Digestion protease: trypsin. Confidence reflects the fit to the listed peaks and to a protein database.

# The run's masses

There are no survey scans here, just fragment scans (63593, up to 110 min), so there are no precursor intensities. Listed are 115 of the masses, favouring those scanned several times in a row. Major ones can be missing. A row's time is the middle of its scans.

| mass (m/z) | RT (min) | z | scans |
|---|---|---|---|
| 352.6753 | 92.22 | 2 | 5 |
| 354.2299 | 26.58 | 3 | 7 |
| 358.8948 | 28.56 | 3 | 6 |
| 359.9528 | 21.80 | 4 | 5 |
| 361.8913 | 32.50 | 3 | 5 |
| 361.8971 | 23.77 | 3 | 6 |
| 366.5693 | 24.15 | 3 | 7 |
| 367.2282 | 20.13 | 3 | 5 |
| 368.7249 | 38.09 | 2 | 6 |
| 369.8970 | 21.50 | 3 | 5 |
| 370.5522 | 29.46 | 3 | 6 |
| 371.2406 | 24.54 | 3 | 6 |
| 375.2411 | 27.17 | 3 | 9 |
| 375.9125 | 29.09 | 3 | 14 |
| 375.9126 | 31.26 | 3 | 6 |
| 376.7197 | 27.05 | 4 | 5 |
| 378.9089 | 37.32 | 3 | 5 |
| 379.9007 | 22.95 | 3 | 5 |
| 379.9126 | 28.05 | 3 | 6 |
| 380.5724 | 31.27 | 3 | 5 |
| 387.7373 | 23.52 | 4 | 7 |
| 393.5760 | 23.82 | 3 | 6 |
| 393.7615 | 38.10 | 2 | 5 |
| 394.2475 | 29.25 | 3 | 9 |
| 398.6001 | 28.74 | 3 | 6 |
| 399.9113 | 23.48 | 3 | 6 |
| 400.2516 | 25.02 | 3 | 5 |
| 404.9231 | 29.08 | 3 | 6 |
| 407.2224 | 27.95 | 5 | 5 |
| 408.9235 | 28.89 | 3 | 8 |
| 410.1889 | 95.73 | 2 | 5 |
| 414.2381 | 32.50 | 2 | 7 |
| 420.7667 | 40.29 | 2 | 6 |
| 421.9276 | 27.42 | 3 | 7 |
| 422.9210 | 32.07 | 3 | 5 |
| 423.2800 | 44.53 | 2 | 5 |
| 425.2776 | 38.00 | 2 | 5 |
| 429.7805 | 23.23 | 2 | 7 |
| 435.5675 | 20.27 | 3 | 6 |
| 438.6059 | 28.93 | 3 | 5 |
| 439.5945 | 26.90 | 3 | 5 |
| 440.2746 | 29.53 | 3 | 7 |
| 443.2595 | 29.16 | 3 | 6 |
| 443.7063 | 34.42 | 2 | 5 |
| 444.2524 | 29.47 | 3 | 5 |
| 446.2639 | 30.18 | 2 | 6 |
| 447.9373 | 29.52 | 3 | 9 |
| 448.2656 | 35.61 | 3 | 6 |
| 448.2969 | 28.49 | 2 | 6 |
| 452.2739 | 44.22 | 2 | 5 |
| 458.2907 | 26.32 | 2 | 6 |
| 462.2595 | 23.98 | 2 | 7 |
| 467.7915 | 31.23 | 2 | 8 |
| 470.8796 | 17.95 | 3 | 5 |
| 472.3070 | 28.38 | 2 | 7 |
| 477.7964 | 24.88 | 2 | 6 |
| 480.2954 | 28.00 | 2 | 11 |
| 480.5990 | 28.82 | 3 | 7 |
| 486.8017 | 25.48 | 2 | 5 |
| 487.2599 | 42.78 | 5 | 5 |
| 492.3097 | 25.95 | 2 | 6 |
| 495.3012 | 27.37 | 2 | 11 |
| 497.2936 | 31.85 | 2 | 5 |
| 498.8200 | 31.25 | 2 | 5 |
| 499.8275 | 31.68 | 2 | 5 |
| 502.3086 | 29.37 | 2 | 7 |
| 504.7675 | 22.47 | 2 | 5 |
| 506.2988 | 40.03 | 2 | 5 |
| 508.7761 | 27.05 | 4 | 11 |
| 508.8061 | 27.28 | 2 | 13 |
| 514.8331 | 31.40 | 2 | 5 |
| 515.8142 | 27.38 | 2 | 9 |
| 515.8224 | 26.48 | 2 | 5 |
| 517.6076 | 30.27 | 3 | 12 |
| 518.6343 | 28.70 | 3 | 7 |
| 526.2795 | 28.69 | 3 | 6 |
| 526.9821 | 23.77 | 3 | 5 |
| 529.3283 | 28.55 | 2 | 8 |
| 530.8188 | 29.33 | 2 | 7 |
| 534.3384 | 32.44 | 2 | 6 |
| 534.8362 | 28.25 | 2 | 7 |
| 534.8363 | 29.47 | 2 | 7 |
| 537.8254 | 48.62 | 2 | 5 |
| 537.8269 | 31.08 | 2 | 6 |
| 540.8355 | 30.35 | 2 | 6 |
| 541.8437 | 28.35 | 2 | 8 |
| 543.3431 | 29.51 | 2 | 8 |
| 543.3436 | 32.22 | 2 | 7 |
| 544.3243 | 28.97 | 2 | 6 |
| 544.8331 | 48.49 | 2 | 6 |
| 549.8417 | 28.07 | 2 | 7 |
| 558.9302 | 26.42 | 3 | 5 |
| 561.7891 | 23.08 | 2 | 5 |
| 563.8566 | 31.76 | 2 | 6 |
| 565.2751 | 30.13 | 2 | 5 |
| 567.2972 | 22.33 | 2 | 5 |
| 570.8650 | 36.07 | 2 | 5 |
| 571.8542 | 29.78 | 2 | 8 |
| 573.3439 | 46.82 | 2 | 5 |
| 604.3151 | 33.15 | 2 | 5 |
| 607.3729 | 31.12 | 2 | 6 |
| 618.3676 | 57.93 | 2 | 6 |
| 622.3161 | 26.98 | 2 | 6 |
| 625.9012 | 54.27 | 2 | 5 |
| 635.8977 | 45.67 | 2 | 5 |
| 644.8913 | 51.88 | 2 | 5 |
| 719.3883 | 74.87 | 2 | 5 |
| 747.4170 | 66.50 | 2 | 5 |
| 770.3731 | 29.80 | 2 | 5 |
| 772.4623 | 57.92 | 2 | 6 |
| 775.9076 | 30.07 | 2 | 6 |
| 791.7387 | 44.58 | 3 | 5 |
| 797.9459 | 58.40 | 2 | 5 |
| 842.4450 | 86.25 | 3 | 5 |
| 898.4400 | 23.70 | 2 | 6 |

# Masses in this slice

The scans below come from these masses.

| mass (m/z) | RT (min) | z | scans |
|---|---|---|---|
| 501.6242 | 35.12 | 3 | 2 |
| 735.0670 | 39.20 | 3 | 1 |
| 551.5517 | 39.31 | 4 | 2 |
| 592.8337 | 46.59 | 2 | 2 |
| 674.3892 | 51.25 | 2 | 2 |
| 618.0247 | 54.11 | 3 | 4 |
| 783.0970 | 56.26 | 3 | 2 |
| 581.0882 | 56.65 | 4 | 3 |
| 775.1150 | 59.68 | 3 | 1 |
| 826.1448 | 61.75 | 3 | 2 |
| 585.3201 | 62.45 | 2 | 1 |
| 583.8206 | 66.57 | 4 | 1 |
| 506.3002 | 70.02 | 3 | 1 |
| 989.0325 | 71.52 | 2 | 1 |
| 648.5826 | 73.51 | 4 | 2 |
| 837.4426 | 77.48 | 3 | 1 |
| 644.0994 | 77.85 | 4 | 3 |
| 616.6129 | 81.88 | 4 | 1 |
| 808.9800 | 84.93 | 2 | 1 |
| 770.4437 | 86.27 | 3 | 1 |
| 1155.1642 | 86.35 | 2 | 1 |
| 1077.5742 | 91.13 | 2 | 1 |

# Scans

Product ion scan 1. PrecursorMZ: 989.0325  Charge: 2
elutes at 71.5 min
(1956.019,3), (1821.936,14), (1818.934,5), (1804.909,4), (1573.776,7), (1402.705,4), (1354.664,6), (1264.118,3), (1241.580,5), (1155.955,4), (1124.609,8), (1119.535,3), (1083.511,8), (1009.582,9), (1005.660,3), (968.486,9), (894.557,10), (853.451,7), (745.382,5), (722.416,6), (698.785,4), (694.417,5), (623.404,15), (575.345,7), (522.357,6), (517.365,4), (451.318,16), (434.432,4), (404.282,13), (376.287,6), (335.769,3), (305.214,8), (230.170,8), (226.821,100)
Fragment matches:
y1 451.318
y2 522.357
y3 623.404
y6 894.557
y7 1009.582
y8 1124.609
y10 1402.705
y12 1573.776
b1 404.282
b3 575.345
b4 722.416
b5 853.451
b6 968.486
b7 1083.511
b9 1241.580
b10 1354.664
a1 376.287
a4 694.417
cleaved tag 305.214
Suggested sequence: [+304.2071]-VGNFMDDSAITAK[+304.2071] (high)

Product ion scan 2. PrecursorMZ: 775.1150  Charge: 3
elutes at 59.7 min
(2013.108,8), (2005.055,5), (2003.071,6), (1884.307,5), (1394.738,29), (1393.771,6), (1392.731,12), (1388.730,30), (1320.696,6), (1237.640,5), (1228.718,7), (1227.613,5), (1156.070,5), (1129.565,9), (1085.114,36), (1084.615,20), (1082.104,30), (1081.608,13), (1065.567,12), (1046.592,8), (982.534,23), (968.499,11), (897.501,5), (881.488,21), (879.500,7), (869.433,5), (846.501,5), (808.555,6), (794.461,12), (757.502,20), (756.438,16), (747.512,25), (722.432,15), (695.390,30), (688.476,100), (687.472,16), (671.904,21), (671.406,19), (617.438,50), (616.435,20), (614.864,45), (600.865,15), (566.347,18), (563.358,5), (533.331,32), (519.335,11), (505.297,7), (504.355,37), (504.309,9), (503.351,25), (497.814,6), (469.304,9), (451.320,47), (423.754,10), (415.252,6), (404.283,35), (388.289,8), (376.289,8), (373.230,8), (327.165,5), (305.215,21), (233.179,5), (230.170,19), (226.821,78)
Fragment matches:
y1 451.320
y2 566.347
y3 695.390
y4 794.461
y5 881.488
y6 982.534
b2 808.555
b3²⁺ 469.304
b4²⁺ 497.814
b5²⁺ 533.331
b6 1228.718
b6²⁺ 614.864
b7²⁺ 671.406
b11²⁺ 879.500
b9-H2O²⁺ 756.438
cleaved tag 305.215
b7²⁺ 13C 671.904
Suggested sequence: [+304.2071]-K[+304.2071]AEGAYLTSVEDK[+304.2071] (high)

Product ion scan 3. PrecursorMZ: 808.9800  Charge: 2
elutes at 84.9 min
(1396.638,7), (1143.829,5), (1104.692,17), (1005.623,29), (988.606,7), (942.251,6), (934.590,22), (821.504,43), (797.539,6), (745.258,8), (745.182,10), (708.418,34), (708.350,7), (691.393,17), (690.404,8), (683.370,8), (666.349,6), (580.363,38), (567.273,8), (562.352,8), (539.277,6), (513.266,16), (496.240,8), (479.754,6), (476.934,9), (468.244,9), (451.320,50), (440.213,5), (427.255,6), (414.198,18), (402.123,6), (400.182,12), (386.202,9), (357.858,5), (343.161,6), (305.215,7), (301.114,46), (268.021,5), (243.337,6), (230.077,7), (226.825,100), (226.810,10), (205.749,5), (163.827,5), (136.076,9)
Fragment matches:
y1 451.320
y2 580.363
y3 708.418
y4 821.504
y5 934.590
y6 1005.623
y7 1104.692
b3 301.114
b4 414.198
b5 513.266
b7 683.370
y2-H2O 562.352
y3-H2O 690.404
y3-NH3 691.393
y6-NH3 988.606
b5-NH3 496.240
b7-NH3 666.349
a4 386.202
internal-ND 230.077
internal-NDI 343.161
internal-DIVV 427.255
cleaved tag 305.215
Suggested sequence: ANDIVVALLQEK[+304.2071] (high)

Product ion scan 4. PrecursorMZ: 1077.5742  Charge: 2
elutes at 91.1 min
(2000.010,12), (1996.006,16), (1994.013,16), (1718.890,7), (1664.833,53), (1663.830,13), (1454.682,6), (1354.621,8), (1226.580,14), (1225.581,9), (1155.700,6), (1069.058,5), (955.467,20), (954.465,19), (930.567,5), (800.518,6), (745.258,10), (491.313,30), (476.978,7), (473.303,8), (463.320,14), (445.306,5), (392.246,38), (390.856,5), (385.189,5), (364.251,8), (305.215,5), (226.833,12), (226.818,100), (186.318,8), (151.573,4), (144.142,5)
Fragment matches:
y7 954.465
y10 1225.581
y11 1354.621
y14 1663.830
b1 392.246
b2 491.313
b5 800.518
b2-H2O 473.303
a1 364.251
a2 463.320
precursor-NH3²⁺ 1069.058
cleaved tag 305.215
y7 13C 955.467
Suggested sequence: [+304.2071]-SVPLVEGVDFFNELER (fairly high)

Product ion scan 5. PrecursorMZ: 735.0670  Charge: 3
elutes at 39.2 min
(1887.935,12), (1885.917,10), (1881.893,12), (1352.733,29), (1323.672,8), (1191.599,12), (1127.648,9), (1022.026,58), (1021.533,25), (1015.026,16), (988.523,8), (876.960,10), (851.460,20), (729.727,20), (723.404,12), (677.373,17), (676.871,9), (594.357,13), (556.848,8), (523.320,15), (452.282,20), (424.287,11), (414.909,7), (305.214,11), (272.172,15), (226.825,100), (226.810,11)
Fragment matches:
y2 272.172
y9 1352.733
y9²⁺ 676.871
b1 452.282
b2 523.320
b3 594.357
b4 723.404
b5 851.460
b8 1191.599
a1 424.287
cleaved tag 305.214
Suggested sequence: [+304.2071]-FAAEQPENGK[+304.2071]NHPR (high)

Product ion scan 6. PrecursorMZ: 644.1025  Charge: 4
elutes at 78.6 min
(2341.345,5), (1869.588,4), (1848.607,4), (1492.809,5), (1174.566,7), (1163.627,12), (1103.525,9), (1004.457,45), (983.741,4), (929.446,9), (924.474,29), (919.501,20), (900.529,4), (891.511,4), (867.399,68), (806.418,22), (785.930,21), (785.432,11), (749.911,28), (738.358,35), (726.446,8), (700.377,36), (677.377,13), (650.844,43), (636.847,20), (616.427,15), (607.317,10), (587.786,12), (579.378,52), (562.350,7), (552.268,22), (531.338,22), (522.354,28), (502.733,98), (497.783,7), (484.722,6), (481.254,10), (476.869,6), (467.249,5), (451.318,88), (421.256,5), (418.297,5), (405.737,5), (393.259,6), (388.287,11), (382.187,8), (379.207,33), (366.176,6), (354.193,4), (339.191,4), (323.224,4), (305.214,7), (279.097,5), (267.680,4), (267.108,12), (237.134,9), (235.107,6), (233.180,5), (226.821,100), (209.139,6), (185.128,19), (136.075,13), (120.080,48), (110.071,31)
Fragment matches:
y1 451.318
y2 522.354
y3 579.378
y4 726.446
b2 562.350
b3 677.377
b3²⁺ 339.191
b4 806.418
b5 919.501
b7 1163.627
b8²⁺ 650.844
b9²⁺ 700.377
b10²⁺ 749.911
b11²⁺ 785.432
b13²⁺ 924.474
a5 891.511
internal-HV-CO 209.139
internal-AY 235.107
internal-HV 237.134
internal-YD 279.097
internal-PFH 382.187
internal-PFHV 481.254
imm H 110.071
imm F 120.080
imm Y 136.075
cleaved tag 305.214
b11²⁺ 13C 785.930
Suggested sequence: K[+304.2071]EDELPFHVVAYDFGAK[+304.2071] (fairly high); [+304.2071]-KEDELPFHVVAYDFGAK[+304.2071] (very low)
The fragments leave the site open.

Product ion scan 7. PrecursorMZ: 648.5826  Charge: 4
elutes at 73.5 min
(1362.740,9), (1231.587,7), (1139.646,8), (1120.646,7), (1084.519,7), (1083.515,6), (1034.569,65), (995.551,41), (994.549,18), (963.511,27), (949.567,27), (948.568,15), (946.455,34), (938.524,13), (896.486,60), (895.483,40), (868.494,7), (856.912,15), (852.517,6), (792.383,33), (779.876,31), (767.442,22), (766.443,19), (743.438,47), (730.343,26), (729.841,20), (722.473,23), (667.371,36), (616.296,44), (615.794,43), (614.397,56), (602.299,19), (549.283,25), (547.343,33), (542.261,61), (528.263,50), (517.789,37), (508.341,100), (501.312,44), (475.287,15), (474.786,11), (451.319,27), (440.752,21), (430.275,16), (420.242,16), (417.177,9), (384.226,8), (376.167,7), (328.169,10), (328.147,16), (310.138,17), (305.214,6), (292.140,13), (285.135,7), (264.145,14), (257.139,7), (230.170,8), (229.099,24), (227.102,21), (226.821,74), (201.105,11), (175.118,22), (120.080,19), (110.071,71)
Fragment matches:
y1 175.118
y4 430.275
y5 501.312
y6 614.397
y7 743.438
y8²⁺ 440.752
y10 1034.569
y10²⁺ 517.789
b1 420.242
b2 549.283
b4 792.383
b6 946.455
b7 1083.515
b7²⁺ 542.261
b8²⁺ 615.794
b10²⁺ 729.841
internal-PGH 292.140
internal-PMV 328.169
internal-FPM 376.167
imm H 110.071
imm F 120.080
cleaved tag 305.214
b8²⁺ 13C 616.296
b10²⁺ 13C 730.343
b7 13C 1084.519
Suggested sequence: [+304.2071]-DEWGPGHFPMVPGHEIAGVVR (high)
Another precursor seems to contribute: [+304.2071]-FSQVEVPETLGK[+304.2071], charge 3, m/z 648.04; its peaks: y1 451.319, y2 508.341, b3 667.371, y4 722.473, b4 766.443, b5 895.483, y6 948.568, b6 994.549

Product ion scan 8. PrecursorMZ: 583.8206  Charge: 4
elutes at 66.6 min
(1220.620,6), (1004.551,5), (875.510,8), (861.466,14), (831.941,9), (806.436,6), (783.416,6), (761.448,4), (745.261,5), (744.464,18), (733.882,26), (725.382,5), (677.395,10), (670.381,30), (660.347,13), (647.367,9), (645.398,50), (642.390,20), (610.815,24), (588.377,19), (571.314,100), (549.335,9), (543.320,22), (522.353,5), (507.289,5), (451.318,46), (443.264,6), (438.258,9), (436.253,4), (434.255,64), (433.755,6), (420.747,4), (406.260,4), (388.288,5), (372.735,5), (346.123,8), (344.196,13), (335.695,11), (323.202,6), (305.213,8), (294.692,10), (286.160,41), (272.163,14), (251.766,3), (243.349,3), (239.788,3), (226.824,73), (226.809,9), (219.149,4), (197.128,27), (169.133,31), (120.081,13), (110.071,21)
Fragment matches:
y1 451.318
y2 588.377
y2²⁺ 294.692
y3 645.398
y3²⁺ 323.202
y4 744.464
y4²⁺ 372.735
y5 875.510
y5²⁺ 438.258
y6 1004.551
y8 1220.620
y8²⁺ 610.815
y9²⁺ 660.347
y10²⁺ 733.882
y11²⁺ 783.416
y12²⁺ 831.941
b1 434.255
b2 571.314
b2²⁺ 286.160
b3 670.381
b3²⁺ 335.695
b5²⁺ 433.755
b6²⁺ 507.289
a1 406.260
a2 543.320
a3 642.390
internal-VP-CO 169.133
internal-VP 197.128
internal-PVF 344.196
internal-TDE 346.123
internal-VPVF 443.264
imm H 110.071
imm F 120.081
cleaved tag 305.213
Suggested sequence: [+304.2071]-Q[+0.9840]HVPVFVTDEMVGHK[+304.2071] (high)

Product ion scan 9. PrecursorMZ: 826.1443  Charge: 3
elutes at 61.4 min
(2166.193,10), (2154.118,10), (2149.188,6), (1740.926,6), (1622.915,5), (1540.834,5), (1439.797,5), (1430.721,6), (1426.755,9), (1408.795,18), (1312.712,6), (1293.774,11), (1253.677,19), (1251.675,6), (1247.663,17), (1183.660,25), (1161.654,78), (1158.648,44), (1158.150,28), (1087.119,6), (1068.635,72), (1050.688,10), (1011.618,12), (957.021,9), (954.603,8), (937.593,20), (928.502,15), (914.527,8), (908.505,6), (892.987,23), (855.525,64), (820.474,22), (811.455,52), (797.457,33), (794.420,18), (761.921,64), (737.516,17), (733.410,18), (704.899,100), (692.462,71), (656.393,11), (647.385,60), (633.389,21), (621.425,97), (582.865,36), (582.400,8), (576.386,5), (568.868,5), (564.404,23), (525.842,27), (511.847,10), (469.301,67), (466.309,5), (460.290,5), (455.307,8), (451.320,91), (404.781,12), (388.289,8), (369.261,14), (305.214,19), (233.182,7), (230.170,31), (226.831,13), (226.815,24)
Fragment matches:
y1 451.320
y2 564.404
y3 621.425
y4 692.462
y5 855.525
y6 954.603
y7 1011.618
y8 1068.635
y9 1183.660
y10 1312.712
y11 1426.755
b1 737.516
b1²⁺ 369.261
b2²⁺ 404.781
b3 937.593
b3²⁺ 469.301
b4 1050.688
b4²⁺ 525.842
b5²⁺ 582.865
b6 1293.774
b6²⁺ 647.385
b7 1408.795
b7²⁺ 704.899
b8²⁺ 733.410
b9²⁺ 761.921
b10²⁺ 811.455
b11²⁺ 892.987
b12²⁺ 928.502
b13²⁺ 957.021
b3-H2O²⁺ 460.290
precursor-NH3³⁺ 820.474
cleaved tag 305.214
Suggested sequence: [+304.2071]-K[+304.2071]AEINEN[+0.9840]GGVYAGLK[+304.2071] (high)

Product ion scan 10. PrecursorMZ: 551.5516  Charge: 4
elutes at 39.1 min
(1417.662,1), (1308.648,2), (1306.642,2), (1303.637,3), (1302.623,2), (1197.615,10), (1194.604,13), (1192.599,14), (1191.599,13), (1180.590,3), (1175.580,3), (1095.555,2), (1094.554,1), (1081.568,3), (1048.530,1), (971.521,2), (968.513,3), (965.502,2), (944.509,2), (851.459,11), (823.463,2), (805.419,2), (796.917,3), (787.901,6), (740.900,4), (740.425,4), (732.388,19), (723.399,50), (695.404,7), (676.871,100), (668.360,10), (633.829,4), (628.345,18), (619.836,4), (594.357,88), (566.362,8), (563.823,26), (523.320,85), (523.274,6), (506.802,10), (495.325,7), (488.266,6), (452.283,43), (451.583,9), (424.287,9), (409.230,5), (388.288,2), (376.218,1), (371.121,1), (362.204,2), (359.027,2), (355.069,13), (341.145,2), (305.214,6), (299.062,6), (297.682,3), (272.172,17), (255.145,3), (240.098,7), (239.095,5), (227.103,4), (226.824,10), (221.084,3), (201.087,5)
Same neutral mass as scan 5, in a different charge state and at about the same time. Recurring here: scan 5's b1, b2, b3, b4, b5, b8, y2 and y9²⁺.
Fragment matches:
y2 272.172
y3 409.230
y4 523.274
y6²⁺ 506.802
y7²⁺ 563.823
y7³⁺ 376.218
y8²⁺ 628.345
y9²⁺ 676.871
y9³⁺ 451.583
y10²⁺ 740.900
y11²⁺ 805.419
b1 452.283
b2 523.320
b3 594.357
b4 723.399
b5 851.459
b8 1191.599
y2-NH3 255.145
y8-NH3²⁺ 619.836
y9-NH3²⁺ 668.360
y10-NH3²⁺ 732.388
a1 424.287
a2 495.325
a3 566.362
a4 695.404
a5 823.463
internal-AE 201.087
internal-PE 227.103
internal-PEN 341.145
internal-PENGK[+304.2071]N 944.509
cleaved tag 305.214
b8 13C 1192.599
Suggested sequence: [+304.2071]-FAAEQPENGK[+304.2071]NHPR (high)

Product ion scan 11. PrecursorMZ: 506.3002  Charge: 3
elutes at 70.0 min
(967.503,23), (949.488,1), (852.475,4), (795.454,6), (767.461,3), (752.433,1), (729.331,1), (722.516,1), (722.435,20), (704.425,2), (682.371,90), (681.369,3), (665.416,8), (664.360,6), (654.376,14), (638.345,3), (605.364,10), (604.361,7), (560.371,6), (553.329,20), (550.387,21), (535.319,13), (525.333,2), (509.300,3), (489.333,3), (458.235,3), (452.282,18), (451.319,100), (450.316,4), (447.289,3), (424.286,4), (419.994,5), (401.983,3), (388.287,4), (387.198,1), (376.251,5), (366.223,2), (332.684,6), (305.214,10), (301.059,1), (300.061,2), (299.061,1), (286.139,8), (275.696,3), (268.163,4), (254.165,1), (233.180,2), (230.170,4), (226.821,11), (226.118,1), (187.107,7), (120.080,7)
Fragment matches:
y1 451.319
y2 550.387
y2²⁺ 275.696
y3 665.416
y4 722.435
b1 452.282
b2 553.329
b3 682.371
b4 795.454
b5 852.475
b6 967.503
y4-H2O 704.425
b2-H2O 535.319
b3-H2O 664.360
b6-H2O 949.488
a1 424.286
a2 525.333
a3 654.376
a4 767.461
internal-LGD 286.139
imm F 120.080
cleaved tag 305.214
Suggested sequence: [+304.2071]-FTELGDVK[+304.2071] (high)

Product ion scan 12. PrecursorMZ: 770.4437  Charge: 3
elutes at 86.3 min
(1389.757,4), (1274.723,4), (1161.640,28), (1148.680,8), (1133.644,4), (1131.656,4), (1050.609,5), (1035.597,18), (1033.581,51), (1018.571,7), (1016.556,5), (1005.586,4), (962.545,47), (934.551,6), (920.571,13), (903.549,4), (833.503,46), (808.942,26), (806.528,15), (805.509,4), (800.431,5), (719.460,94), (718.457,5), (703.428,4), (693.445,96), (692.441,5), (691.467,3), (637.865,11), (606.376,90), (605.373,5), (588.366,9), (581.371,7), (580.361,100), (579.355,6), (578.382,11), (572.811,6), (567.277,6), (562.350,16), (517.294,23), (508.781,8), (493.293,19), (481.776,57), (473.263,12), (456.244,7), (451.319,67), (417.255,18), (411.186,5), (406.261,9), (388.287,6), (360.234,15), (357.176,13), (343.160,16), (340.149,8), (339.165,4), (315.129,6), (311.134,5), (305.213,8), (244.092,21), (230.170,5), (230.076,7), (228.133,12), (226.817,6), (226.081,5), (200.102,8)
Fragment matches:
y1 451.319
y2 580.361
y3 693.445
y4 806.528
y5 920.571
y6 1035.597
y7 1148.680
b1 406.261
b2 493.293
b3 606.376
b4 719.460
b5 833.503
b6 962.545
b7 1033.581
b8 1161.640
b9 1274.723
b10 1389.757
y2-H2O 562.350
y5-NH3 903.549
y6-NH3 1018.571
y7-NH3 1131.656
b3-H2O 588.366
b7-NH3 1016.556
a3 578.382
a4 691.467
a5 805.509
a6 934.551
a7 1005.586
a8 1133.644
internal-AQ 200.102
internal-NE-H2O 226.081
internal-LN 228.133
internal-DN 230.076
internal-NE 244.092
internal-NEA 315.129
internal-LNE-H2O 339.165
internal-LDN 343.160
internal-LNE 357.176
internal-LDNL 456.244
cleaved tag 305.213
Suggested sequence: [+304.2071]-TSILNEAQLDNLLEK[+304.2071] (high)

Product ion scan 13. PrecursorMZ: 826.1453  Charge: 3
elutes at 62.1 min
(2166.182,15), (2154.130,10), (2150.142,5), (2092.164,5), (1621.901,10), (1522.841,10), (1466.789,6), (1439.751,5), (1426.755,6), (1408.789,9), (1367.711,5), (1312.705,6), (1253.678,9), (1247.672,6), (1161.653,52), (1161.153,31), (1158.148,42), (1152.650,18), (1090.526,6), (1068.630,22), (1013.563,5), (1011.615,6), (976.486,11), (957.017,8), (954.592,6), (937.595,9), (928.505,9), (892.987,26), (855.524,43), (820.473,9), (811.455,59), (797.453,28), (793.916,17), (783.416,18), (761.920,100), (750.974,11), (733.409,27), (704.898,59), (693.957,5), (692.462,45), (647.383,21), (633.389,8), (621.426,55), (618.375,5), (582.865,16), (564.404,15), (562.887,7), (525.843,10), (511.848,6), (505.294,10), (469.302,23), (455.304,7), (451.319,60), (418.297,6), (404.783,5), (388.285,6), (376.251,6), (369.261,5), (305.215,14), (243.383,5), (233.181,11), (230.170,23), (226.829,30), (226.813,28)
The same precursor as scan 9. Recurring here: that scan's y3, y4, y5, y6, y7, y8, y10 and y11.
Fragment matches:
y1 451.319
y2 564.404
y3 621.426
y4 692.462
y5 855.524
y6 954.592
y7 1011.615
y8 1068.630
y10 1312.705
y11 1426.755
b1²⁺ 369.261
b2²⁺ 404.783
b3 937.595
b3²⁺ 469.302
b4²⁺ 525.843
b5²⁺ 582.865
b6²⁺ 647.383
b7 1408.789
b7²⁺ 704.898
b8²⁺ 733.409
b9 1522.841
b9²⁺ 761.920
b10 1621.901
b10²⁺ 811.455
b11²⁺ 892.987
b12²⁺ 928.505
b13²⁺ 957.017
b14²⁺ 1013.563
precursor-NH3³⁺ 820.473
cleaved tag 305.215
Suggested sequence: [+304.2071]-K[+304.2071]AEINEN[+0.9840]GGVYAGLK[+304.2071] (high)

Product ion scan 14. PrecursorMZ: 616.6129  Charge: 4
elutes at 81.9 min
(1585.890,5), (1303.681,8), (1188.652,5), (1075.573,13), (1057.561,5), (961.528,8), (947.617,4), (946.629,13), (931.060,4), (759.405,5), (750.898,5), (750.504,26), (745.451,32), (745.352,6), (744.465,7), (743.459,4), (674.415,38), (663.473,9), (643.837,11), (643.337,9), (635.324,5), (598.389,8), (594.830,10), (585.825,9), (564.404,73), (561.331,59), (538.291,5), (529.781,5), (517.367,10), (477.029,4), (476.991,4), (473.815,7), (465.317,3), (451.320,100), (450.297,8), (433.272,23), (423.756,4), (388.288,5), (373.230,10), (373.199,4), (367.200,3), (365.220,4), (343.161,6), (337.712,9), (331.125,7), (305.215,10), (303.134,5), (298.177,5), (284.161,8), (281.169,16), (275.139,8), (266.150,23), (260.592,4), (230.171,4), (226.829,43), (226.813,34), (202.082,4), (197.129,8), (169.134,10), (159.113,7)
Fragment matches:
y1 451.320
y2 564.404
y3 663.473
y4 750.504
y6 946.629
y6²⁺ 473.815
b1 433.272
b2 561.331
b3 674.415
b4 745.451
b6 961.528
b7 1075.573
b8 1188.652
b9 1303.681
b7-H2O 1057.561
internal-PV-CO 169.134
internal-PV 197.129
internal-PVS-H2O 266.150
internal-PVS 284.161
internal-TPV 298.177
internal-TDN 331.125
internal-DNI 343.161
cleaved tag 305.215
Suggested sequence: [+304.2071]-QQLATDNIDITPVSVIK[+304.2071] (high)

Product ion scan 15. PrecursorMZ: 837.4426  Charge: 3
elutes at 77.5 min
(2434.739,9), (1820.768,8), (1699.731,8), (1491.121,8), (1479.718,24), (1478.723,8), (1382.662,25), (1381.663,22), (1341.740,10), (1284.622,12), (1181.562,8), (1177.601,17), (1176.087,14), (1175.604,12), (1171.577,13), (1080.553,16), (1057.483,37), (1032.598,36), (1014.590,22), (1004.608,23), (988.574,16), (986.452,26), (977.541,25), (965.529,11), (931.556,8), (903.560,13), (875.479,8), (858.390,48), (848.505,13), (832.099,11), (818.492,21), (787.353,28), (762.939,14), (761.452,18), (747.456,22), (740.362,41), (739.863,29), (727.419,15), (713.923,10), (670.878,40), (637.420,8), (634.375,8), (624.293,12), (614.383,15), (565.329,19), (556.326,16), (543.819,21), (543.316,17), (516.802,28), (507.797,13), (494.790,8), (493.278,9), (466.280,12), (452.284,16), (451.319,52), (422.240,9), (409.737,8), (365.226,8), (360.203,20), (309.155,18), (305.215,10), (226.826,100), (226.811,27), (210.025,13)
Fragment matches:
y5 624.293
y6 787.353
y7 858.390
y8 986.452
y9 1057.483
y11 1284.622
y12 1381.663
y13 1478.723
y13²⁺ 739.863
b3²⁺ 360.203
b4²⁺ 409.737
b5 931.556
b5²⁺ 466.280
b6 1032.598
b6²⁺ 516.802
b7²⁺ 565.329
b9²⁺ 670.878
b10²⁺ 727.419
b11²⁺ 762.939
b6-H2O 1014.590
b6-H2O²⁺ 507.797
b7-H2O²⁺ 556.326
a5 903.560
a6 1004.608
internal-PPN 309.155
internal-PPNL 422.240
internal-PPNLA 493.278
cleaved tag 305.215
y13²⁺ 13C 740.362
y12 13C 1382.662
Suggested sequence: [+304.2071]-REEVLTPPNLAQAYGMNFR (high)

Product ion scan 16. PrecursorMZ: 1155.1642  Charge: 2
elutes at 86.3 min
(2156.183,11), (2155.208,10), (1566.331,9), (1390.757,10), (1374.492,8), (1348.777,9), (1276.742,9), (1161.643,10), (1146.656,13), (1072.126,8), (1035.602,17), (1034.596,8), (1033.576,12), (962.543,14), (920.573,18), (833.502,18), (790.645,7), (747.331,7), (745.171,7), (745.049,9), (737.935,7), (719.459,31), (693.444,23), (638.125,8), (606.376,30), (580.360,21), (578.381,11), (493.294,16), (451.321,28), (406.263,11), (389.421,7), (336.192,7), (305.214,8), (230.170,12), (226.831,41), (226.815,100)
Same neutral mass as scan 12, at another charge and at about the same time. Shared peaks include scan 12's b6, b7, b8, y1, y2, y3, y5 and y6.
Fragment matches:
y1 451.321
y2 580.360
y3 693.444
y5 920.573
y6 1035.602
y8 1276.742
b1 406.263
b2 493.294
b3 606.376
b4 719.459
b5 833.502
b6 962.543
b7 1033.576
b8 1161.643
a3 578.381
precursor-NH3²⁺ 1146.656
cleaved tag 305.214
Suggested sequence: [+304.2071]-TSILNEAQLDNLLEK[+304.2071] (high)

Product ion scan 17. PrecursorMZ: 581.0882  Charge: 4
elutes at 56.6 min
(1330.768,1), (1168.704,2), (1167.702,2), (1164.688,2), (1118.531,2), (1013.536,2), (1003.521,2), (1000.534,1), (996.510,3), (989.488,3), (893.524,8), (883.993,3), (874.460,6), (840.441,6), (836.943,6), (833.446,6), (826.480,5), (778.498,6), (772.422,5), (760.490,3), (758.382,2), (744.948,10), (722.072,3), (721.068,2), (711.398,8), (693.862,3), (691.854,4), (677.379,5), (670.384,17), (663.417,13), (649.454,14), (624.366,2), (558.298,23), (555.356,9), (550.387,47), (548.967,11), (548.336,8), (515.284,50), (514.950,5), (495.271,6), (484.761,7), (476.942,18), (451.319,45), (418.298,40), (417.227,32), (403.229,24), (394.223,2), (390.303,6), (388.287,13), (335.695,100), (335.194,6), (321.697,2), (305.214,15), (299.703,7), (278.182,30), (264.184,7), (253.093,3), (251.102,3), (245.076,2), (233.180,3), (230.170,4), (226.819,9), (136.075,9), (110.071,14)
Fragment matches:
y1 451.319
y2 550.387
y3 649.454
y4 778.498
y5 893.524
y6²⁺ 663.417
y7²⁺ 744.948
y8²⁺ 826.480
y9²⁺ 883.993
b1 418.298
b2 555.356
b2²⁺ 278.182
b3 670.384
b3²⁺ 335.695
b4 833.446
b4²⁺ 417.227
b5 996.510
b6³⁺ 476.942
b7²⁺ 772.422
b7³⁺ 515.284
b8²⁺ 836.943
b8³⁺ 558.298
y4-H2O 760.490
a1 390.303
internal-DE 245.076
internal-HD 253.093
internal-K[+304.2071]D 548.336
internal-K[+304.2071]DE 677.379
internal-YK[+304.2071]D 711.398
internal-YK[+304.2071]DE 840.441
internal-DYYK[+304.2071] 874.460
imm H 110.071
imm Y 136.075
cleaved tag 305.214
Suggested sequence: [+304.2071]-LHDYYK[+304.2071]DEVVK[+304.2071] (high)

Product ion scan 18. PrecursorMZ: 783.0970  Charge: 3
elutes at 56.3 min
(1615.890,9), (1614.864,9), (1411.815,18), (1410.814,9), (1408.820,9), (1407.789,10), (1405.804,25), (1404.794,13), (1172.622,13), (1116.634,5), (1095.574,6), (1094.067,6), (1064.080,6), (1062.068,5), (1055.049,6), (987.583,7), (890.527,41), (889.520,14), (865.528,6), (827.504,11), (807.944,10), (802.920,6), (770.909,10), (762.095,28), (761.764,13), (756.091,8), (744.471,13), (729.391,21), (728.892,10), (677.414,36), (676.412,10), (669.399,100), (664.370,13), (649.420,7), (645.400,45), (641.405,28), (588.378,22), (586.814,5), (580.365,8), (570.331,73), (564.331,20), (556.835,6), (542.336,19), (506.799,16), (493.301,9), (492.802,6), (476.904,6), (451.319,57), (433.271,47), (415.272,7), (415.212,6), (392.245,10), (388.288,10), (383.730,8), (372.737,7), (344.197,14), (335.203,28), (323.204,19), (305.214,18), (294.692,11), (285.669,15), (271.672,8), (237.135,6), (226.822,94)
Compared with scan 8, the neutral mass is about 15.02 Da heavier. Recurring here: scan 8's y1, y2, y2²⁺, y3, y3²⁺, y4 and y4²⁺.
Fragment matches:
y1 451.319
y2 588.378
y2²⁺ 294.692
y3 645.400
y3²⁺ 323.204
y4 744.471
y4²⁺ 372.737
b1 433.271
b2 570.331
b2²⁺ 285.669
b3 669.399
b3²⁺ 335.203
b4²⁺ 383.730
b5 865.528
b6²⁺ 506.799
b9²⁺ 664.370
b10²⁺ 728.892
y5-CH4SO 827.504
y8-CH4SO 1172.622
a2 542.336
a3 641.405
precursor-CH4SO³⁺ 761.764
internal-HV 237.135
internal-PVF 344.197
cleaved tag 305.214
precursor-CH4SO³⁺ 13C 762.095
Suggested sequence: [+304.2071]-QHVPVFVTDEM[+15.9949]VGHK[+304.2071] (high)

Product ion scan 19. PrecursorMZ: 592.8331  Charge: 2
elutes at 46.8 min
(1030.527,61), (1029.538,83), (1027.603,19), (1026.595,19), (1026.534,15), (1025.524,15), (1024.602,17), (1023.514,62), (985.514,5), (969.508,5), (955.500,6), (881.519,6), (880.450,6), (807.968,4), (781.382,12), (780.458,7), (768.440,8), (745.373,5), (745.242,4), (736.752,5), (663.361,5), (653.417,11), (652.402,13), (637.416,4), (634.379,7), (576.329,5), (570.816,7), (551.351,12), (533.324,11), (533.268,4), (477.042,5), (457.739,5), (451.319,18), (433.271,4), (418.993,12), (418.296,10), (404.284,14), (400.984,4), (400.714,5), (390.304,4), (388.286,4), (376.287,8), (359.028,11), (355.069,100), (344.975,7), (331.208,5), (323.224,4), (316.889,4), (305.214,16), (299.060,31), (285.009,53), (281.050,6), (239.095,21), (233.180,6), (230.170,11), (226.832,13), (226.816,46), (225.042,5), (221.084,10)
Fragment matches:
y4 533.268
y6 781.382
b1 404.284
b2 551.351
b3 652.402
b4 780.458
b5 881.519
b3-H2O 634.379
a1 376.287
cleaved tag 305.214
Suggested sequence: [+304.2071]-VFTQTER (fairly high)

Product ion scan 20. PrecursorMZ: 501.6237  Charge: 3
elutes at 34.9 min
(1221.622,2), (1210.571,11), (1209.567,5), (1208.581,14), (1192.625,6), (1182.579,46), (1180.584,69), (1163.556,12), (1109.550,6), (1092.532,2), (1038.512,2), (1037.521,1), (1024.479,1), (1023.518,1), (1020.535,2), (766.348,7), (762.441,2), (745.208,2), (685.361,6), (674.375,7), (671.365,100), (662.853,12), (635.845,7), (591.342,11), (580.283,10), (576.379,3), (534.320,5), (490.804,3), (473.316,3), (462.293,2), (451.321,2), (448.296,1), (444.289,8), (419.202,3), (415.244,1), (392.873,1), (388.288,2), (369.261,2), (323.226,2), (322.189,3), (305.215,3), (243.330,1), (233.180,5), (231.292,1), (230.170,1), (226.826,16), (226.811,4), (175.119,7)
Fragment matches:
y1 175.119
y2 322.189
y5 580.283
y7 766.348
b1²⁺ 369.261
b3²⁺ 462.293
b4²⁺ 490.804
b5²⁺ 534.320
b6²⁺ 591.342
y3-NH3 419.202
cleaved tag 305.215
Suggested sequence: [+304.2071]-K[+304.2071]GQ[+0.9840]GSNFR (fairly high)

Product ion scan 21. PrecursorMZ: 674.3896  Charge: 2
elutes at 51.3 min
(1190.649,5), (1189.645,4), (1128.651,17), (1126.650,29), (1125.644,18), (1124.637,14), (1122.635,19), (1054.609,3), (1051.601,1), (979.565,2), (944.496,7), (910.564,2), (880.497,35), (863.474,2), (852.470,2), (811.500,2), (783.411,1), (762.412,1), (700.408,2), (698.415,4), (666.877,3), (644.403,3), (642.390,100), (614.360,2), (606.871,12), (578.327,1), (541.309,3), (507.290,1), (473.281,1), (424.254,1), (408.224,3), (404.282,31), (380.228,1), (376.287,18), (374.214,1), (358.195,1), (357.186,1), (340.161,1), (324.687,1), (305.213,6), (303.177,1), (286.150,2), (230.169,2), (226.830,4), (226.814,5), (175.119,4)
Fragment matches:
y1 175.119
y2 303.177
y3 374.214
y4 473.281
y6 700.408
y8 944.496
b1 404.282
b4 762.412
y2-NH3 286.150
y3-NH3 357.186
y8-CH4SO 880.497
b4-CH4SO 698.415
b5-CH4SO 811.500
b6-CH4SO 910.564
a1 376.287
precursor-CH4SO²⁺ 642.390
cleaved tag 305.213
Suggested sequence: [+304.2071]-VPM[+15.9949]NIVAQR (high)

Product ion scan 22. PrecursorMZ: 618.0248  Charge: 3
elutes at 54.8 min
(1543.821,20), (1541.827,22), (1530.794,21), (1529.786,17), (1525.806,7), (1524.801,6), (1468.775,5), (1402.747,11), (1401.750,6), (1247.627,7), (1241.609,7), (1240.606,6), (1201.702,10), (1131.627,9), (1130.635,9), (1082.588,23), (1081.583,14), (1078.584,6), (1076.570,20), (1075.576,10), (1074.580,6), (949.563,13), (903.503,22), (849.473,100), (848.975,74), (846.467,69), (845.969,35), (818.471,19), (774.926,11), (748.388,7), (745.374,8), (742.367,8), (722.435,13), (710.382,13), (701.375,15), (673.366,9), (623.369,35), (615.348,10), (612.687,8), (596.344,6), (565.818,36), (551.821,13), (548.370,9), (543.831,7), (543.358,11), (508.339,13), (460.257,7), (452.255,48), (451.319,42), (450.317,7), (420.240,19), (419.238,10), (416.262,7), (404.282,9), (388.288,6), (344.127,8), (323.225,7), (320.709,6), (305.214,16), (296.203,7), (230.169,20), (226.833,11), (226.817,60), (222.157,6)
Fragment matches:
y1 451.319
y3 623.369
y4 722.435
y6 949.563
b1 404.282
b5 903.503
b5²⁺ 452.255
b7 1130.635
b7²⁺ 565.818
b8²⁺ 615.348
b10 1401.750
b10²⁺ 701.375
b2-NH3 543.358
b3-NH3²⁺ 320.709
internal-PMD 344.127
cleaved tag 305.214
Suggested sequence: [+304.2071]-VRPMDVQVGDK[+304.2071] (high)

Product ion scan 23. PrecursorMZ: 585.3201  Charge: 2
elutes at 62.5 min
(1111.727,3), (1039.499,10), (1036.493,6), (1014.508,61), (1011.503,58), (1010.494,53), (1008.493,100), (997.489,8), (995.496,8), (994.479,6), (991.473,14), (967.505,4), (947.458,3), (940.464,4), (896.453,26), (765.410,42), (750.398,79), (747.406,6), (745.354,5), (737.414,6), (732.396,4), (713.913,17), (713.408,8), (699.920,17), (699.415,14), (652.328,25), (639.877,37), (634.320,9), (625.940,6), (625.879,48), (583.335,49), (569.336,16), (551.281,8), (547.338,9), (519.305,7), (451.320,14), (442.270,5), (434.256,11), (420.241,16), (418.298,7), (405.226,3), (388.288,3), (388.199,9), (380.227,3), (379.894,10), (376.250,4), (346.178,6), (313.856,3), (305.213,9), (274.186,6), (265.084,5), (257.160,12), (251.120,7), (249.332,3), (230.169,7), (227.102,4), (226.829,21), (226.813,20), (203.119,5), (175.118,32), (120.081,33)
Fragment matches:
y1 175.118
y2 274.186
y3 405.226
y6 750.398
b1 420.241
b2 551.281
b3 652.328
b4 765.410
b5 896.453
y2-NH3 257.160
y3-NH3 388.199
b3-H2O 634.320
b4-H2O 747.406
a4 737.414
internal-MTL 346.178
cleaved tag 305.213
Suggested sequence: [+304.2071]-DMTLMVR (high)

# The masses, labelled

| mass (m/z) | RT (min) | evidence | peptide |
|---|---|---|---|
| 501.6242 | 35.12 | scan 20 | [+304.2071]-K[+304.2071]GQ[+0.9840]GSNFR |
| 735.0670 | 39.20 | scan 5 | [+304.2071]-FAAEQPENGK[+304.2071]NHPR |
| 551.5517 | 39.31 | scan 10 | [+304.2071]-FAAEQPENGK[+304.2071]NHPR |
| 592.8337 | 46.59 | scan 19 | [+304.2071]-VFTQTER |
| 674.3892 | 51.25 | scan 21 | [+304.2071]-VPM[+15.9949]NIVAQR |
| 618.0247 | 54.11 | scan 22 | [+304.2071]-VRPMDVQVGDK[+304.2071] |
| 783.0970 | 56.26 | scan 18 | [+304.2071]-QHVPVFVTDEM[+15.9949]VGHK[+304.2071] |
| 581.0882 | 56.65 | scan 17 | [+304.2071]-LHDYYK[+304.2071]DEVVK[+304.2071] |
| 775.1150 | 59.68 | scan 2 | [+304.2071]-K[+304.2071]AEGAYLTSVEDK[+304.2071] |
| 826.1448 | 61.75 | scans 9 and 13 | [+304.2071]-K[+304.2071]AEINEN[+0.9840]GGVYAGLK[+304.2071] |
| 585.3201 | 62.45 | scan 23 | [+304.2071]-DMTLMVR |
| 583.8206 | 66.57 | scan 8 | [+304.2071]-Q[+0.9840]HVPVFVTDEMVGHK[+304.2071] |
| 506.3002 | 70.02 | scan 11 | [+304.2071]-FTELGDVK[+304.2071] |
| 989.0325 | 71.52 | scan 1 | [+304.2071]-VGNFMDDSAITAK[+304.2071] |
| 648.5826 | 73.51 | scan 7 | [+304.2071]-DEWGPGHFPMVPGHEIAGVVR |
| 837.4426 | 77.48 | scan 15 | [+304.2071]-REEVLTPPNLAQAYGMNFR |
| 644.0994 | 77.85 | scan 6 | K[+304.2071]EDELPFHVVAYDFGAK[+304.2071] (site uncertain) |
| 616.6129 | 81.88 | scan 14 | [+304.2071]-QQLATDNIDITPVSVIK[+304.2071] |
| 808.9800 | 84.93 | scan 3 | ANDIVVALLQEK[+304.2071] |
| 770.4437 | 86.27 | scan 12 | [+304.2071]-TSILNEAQLDNLLEK[+304.2071] |
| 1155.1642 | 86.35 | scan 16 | [+304.2071]-TSILNEAQLDNLLEK[+304.2071] |
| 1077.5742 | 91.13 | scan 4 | [+304.2071]-SVPLVEGVDFFNELER |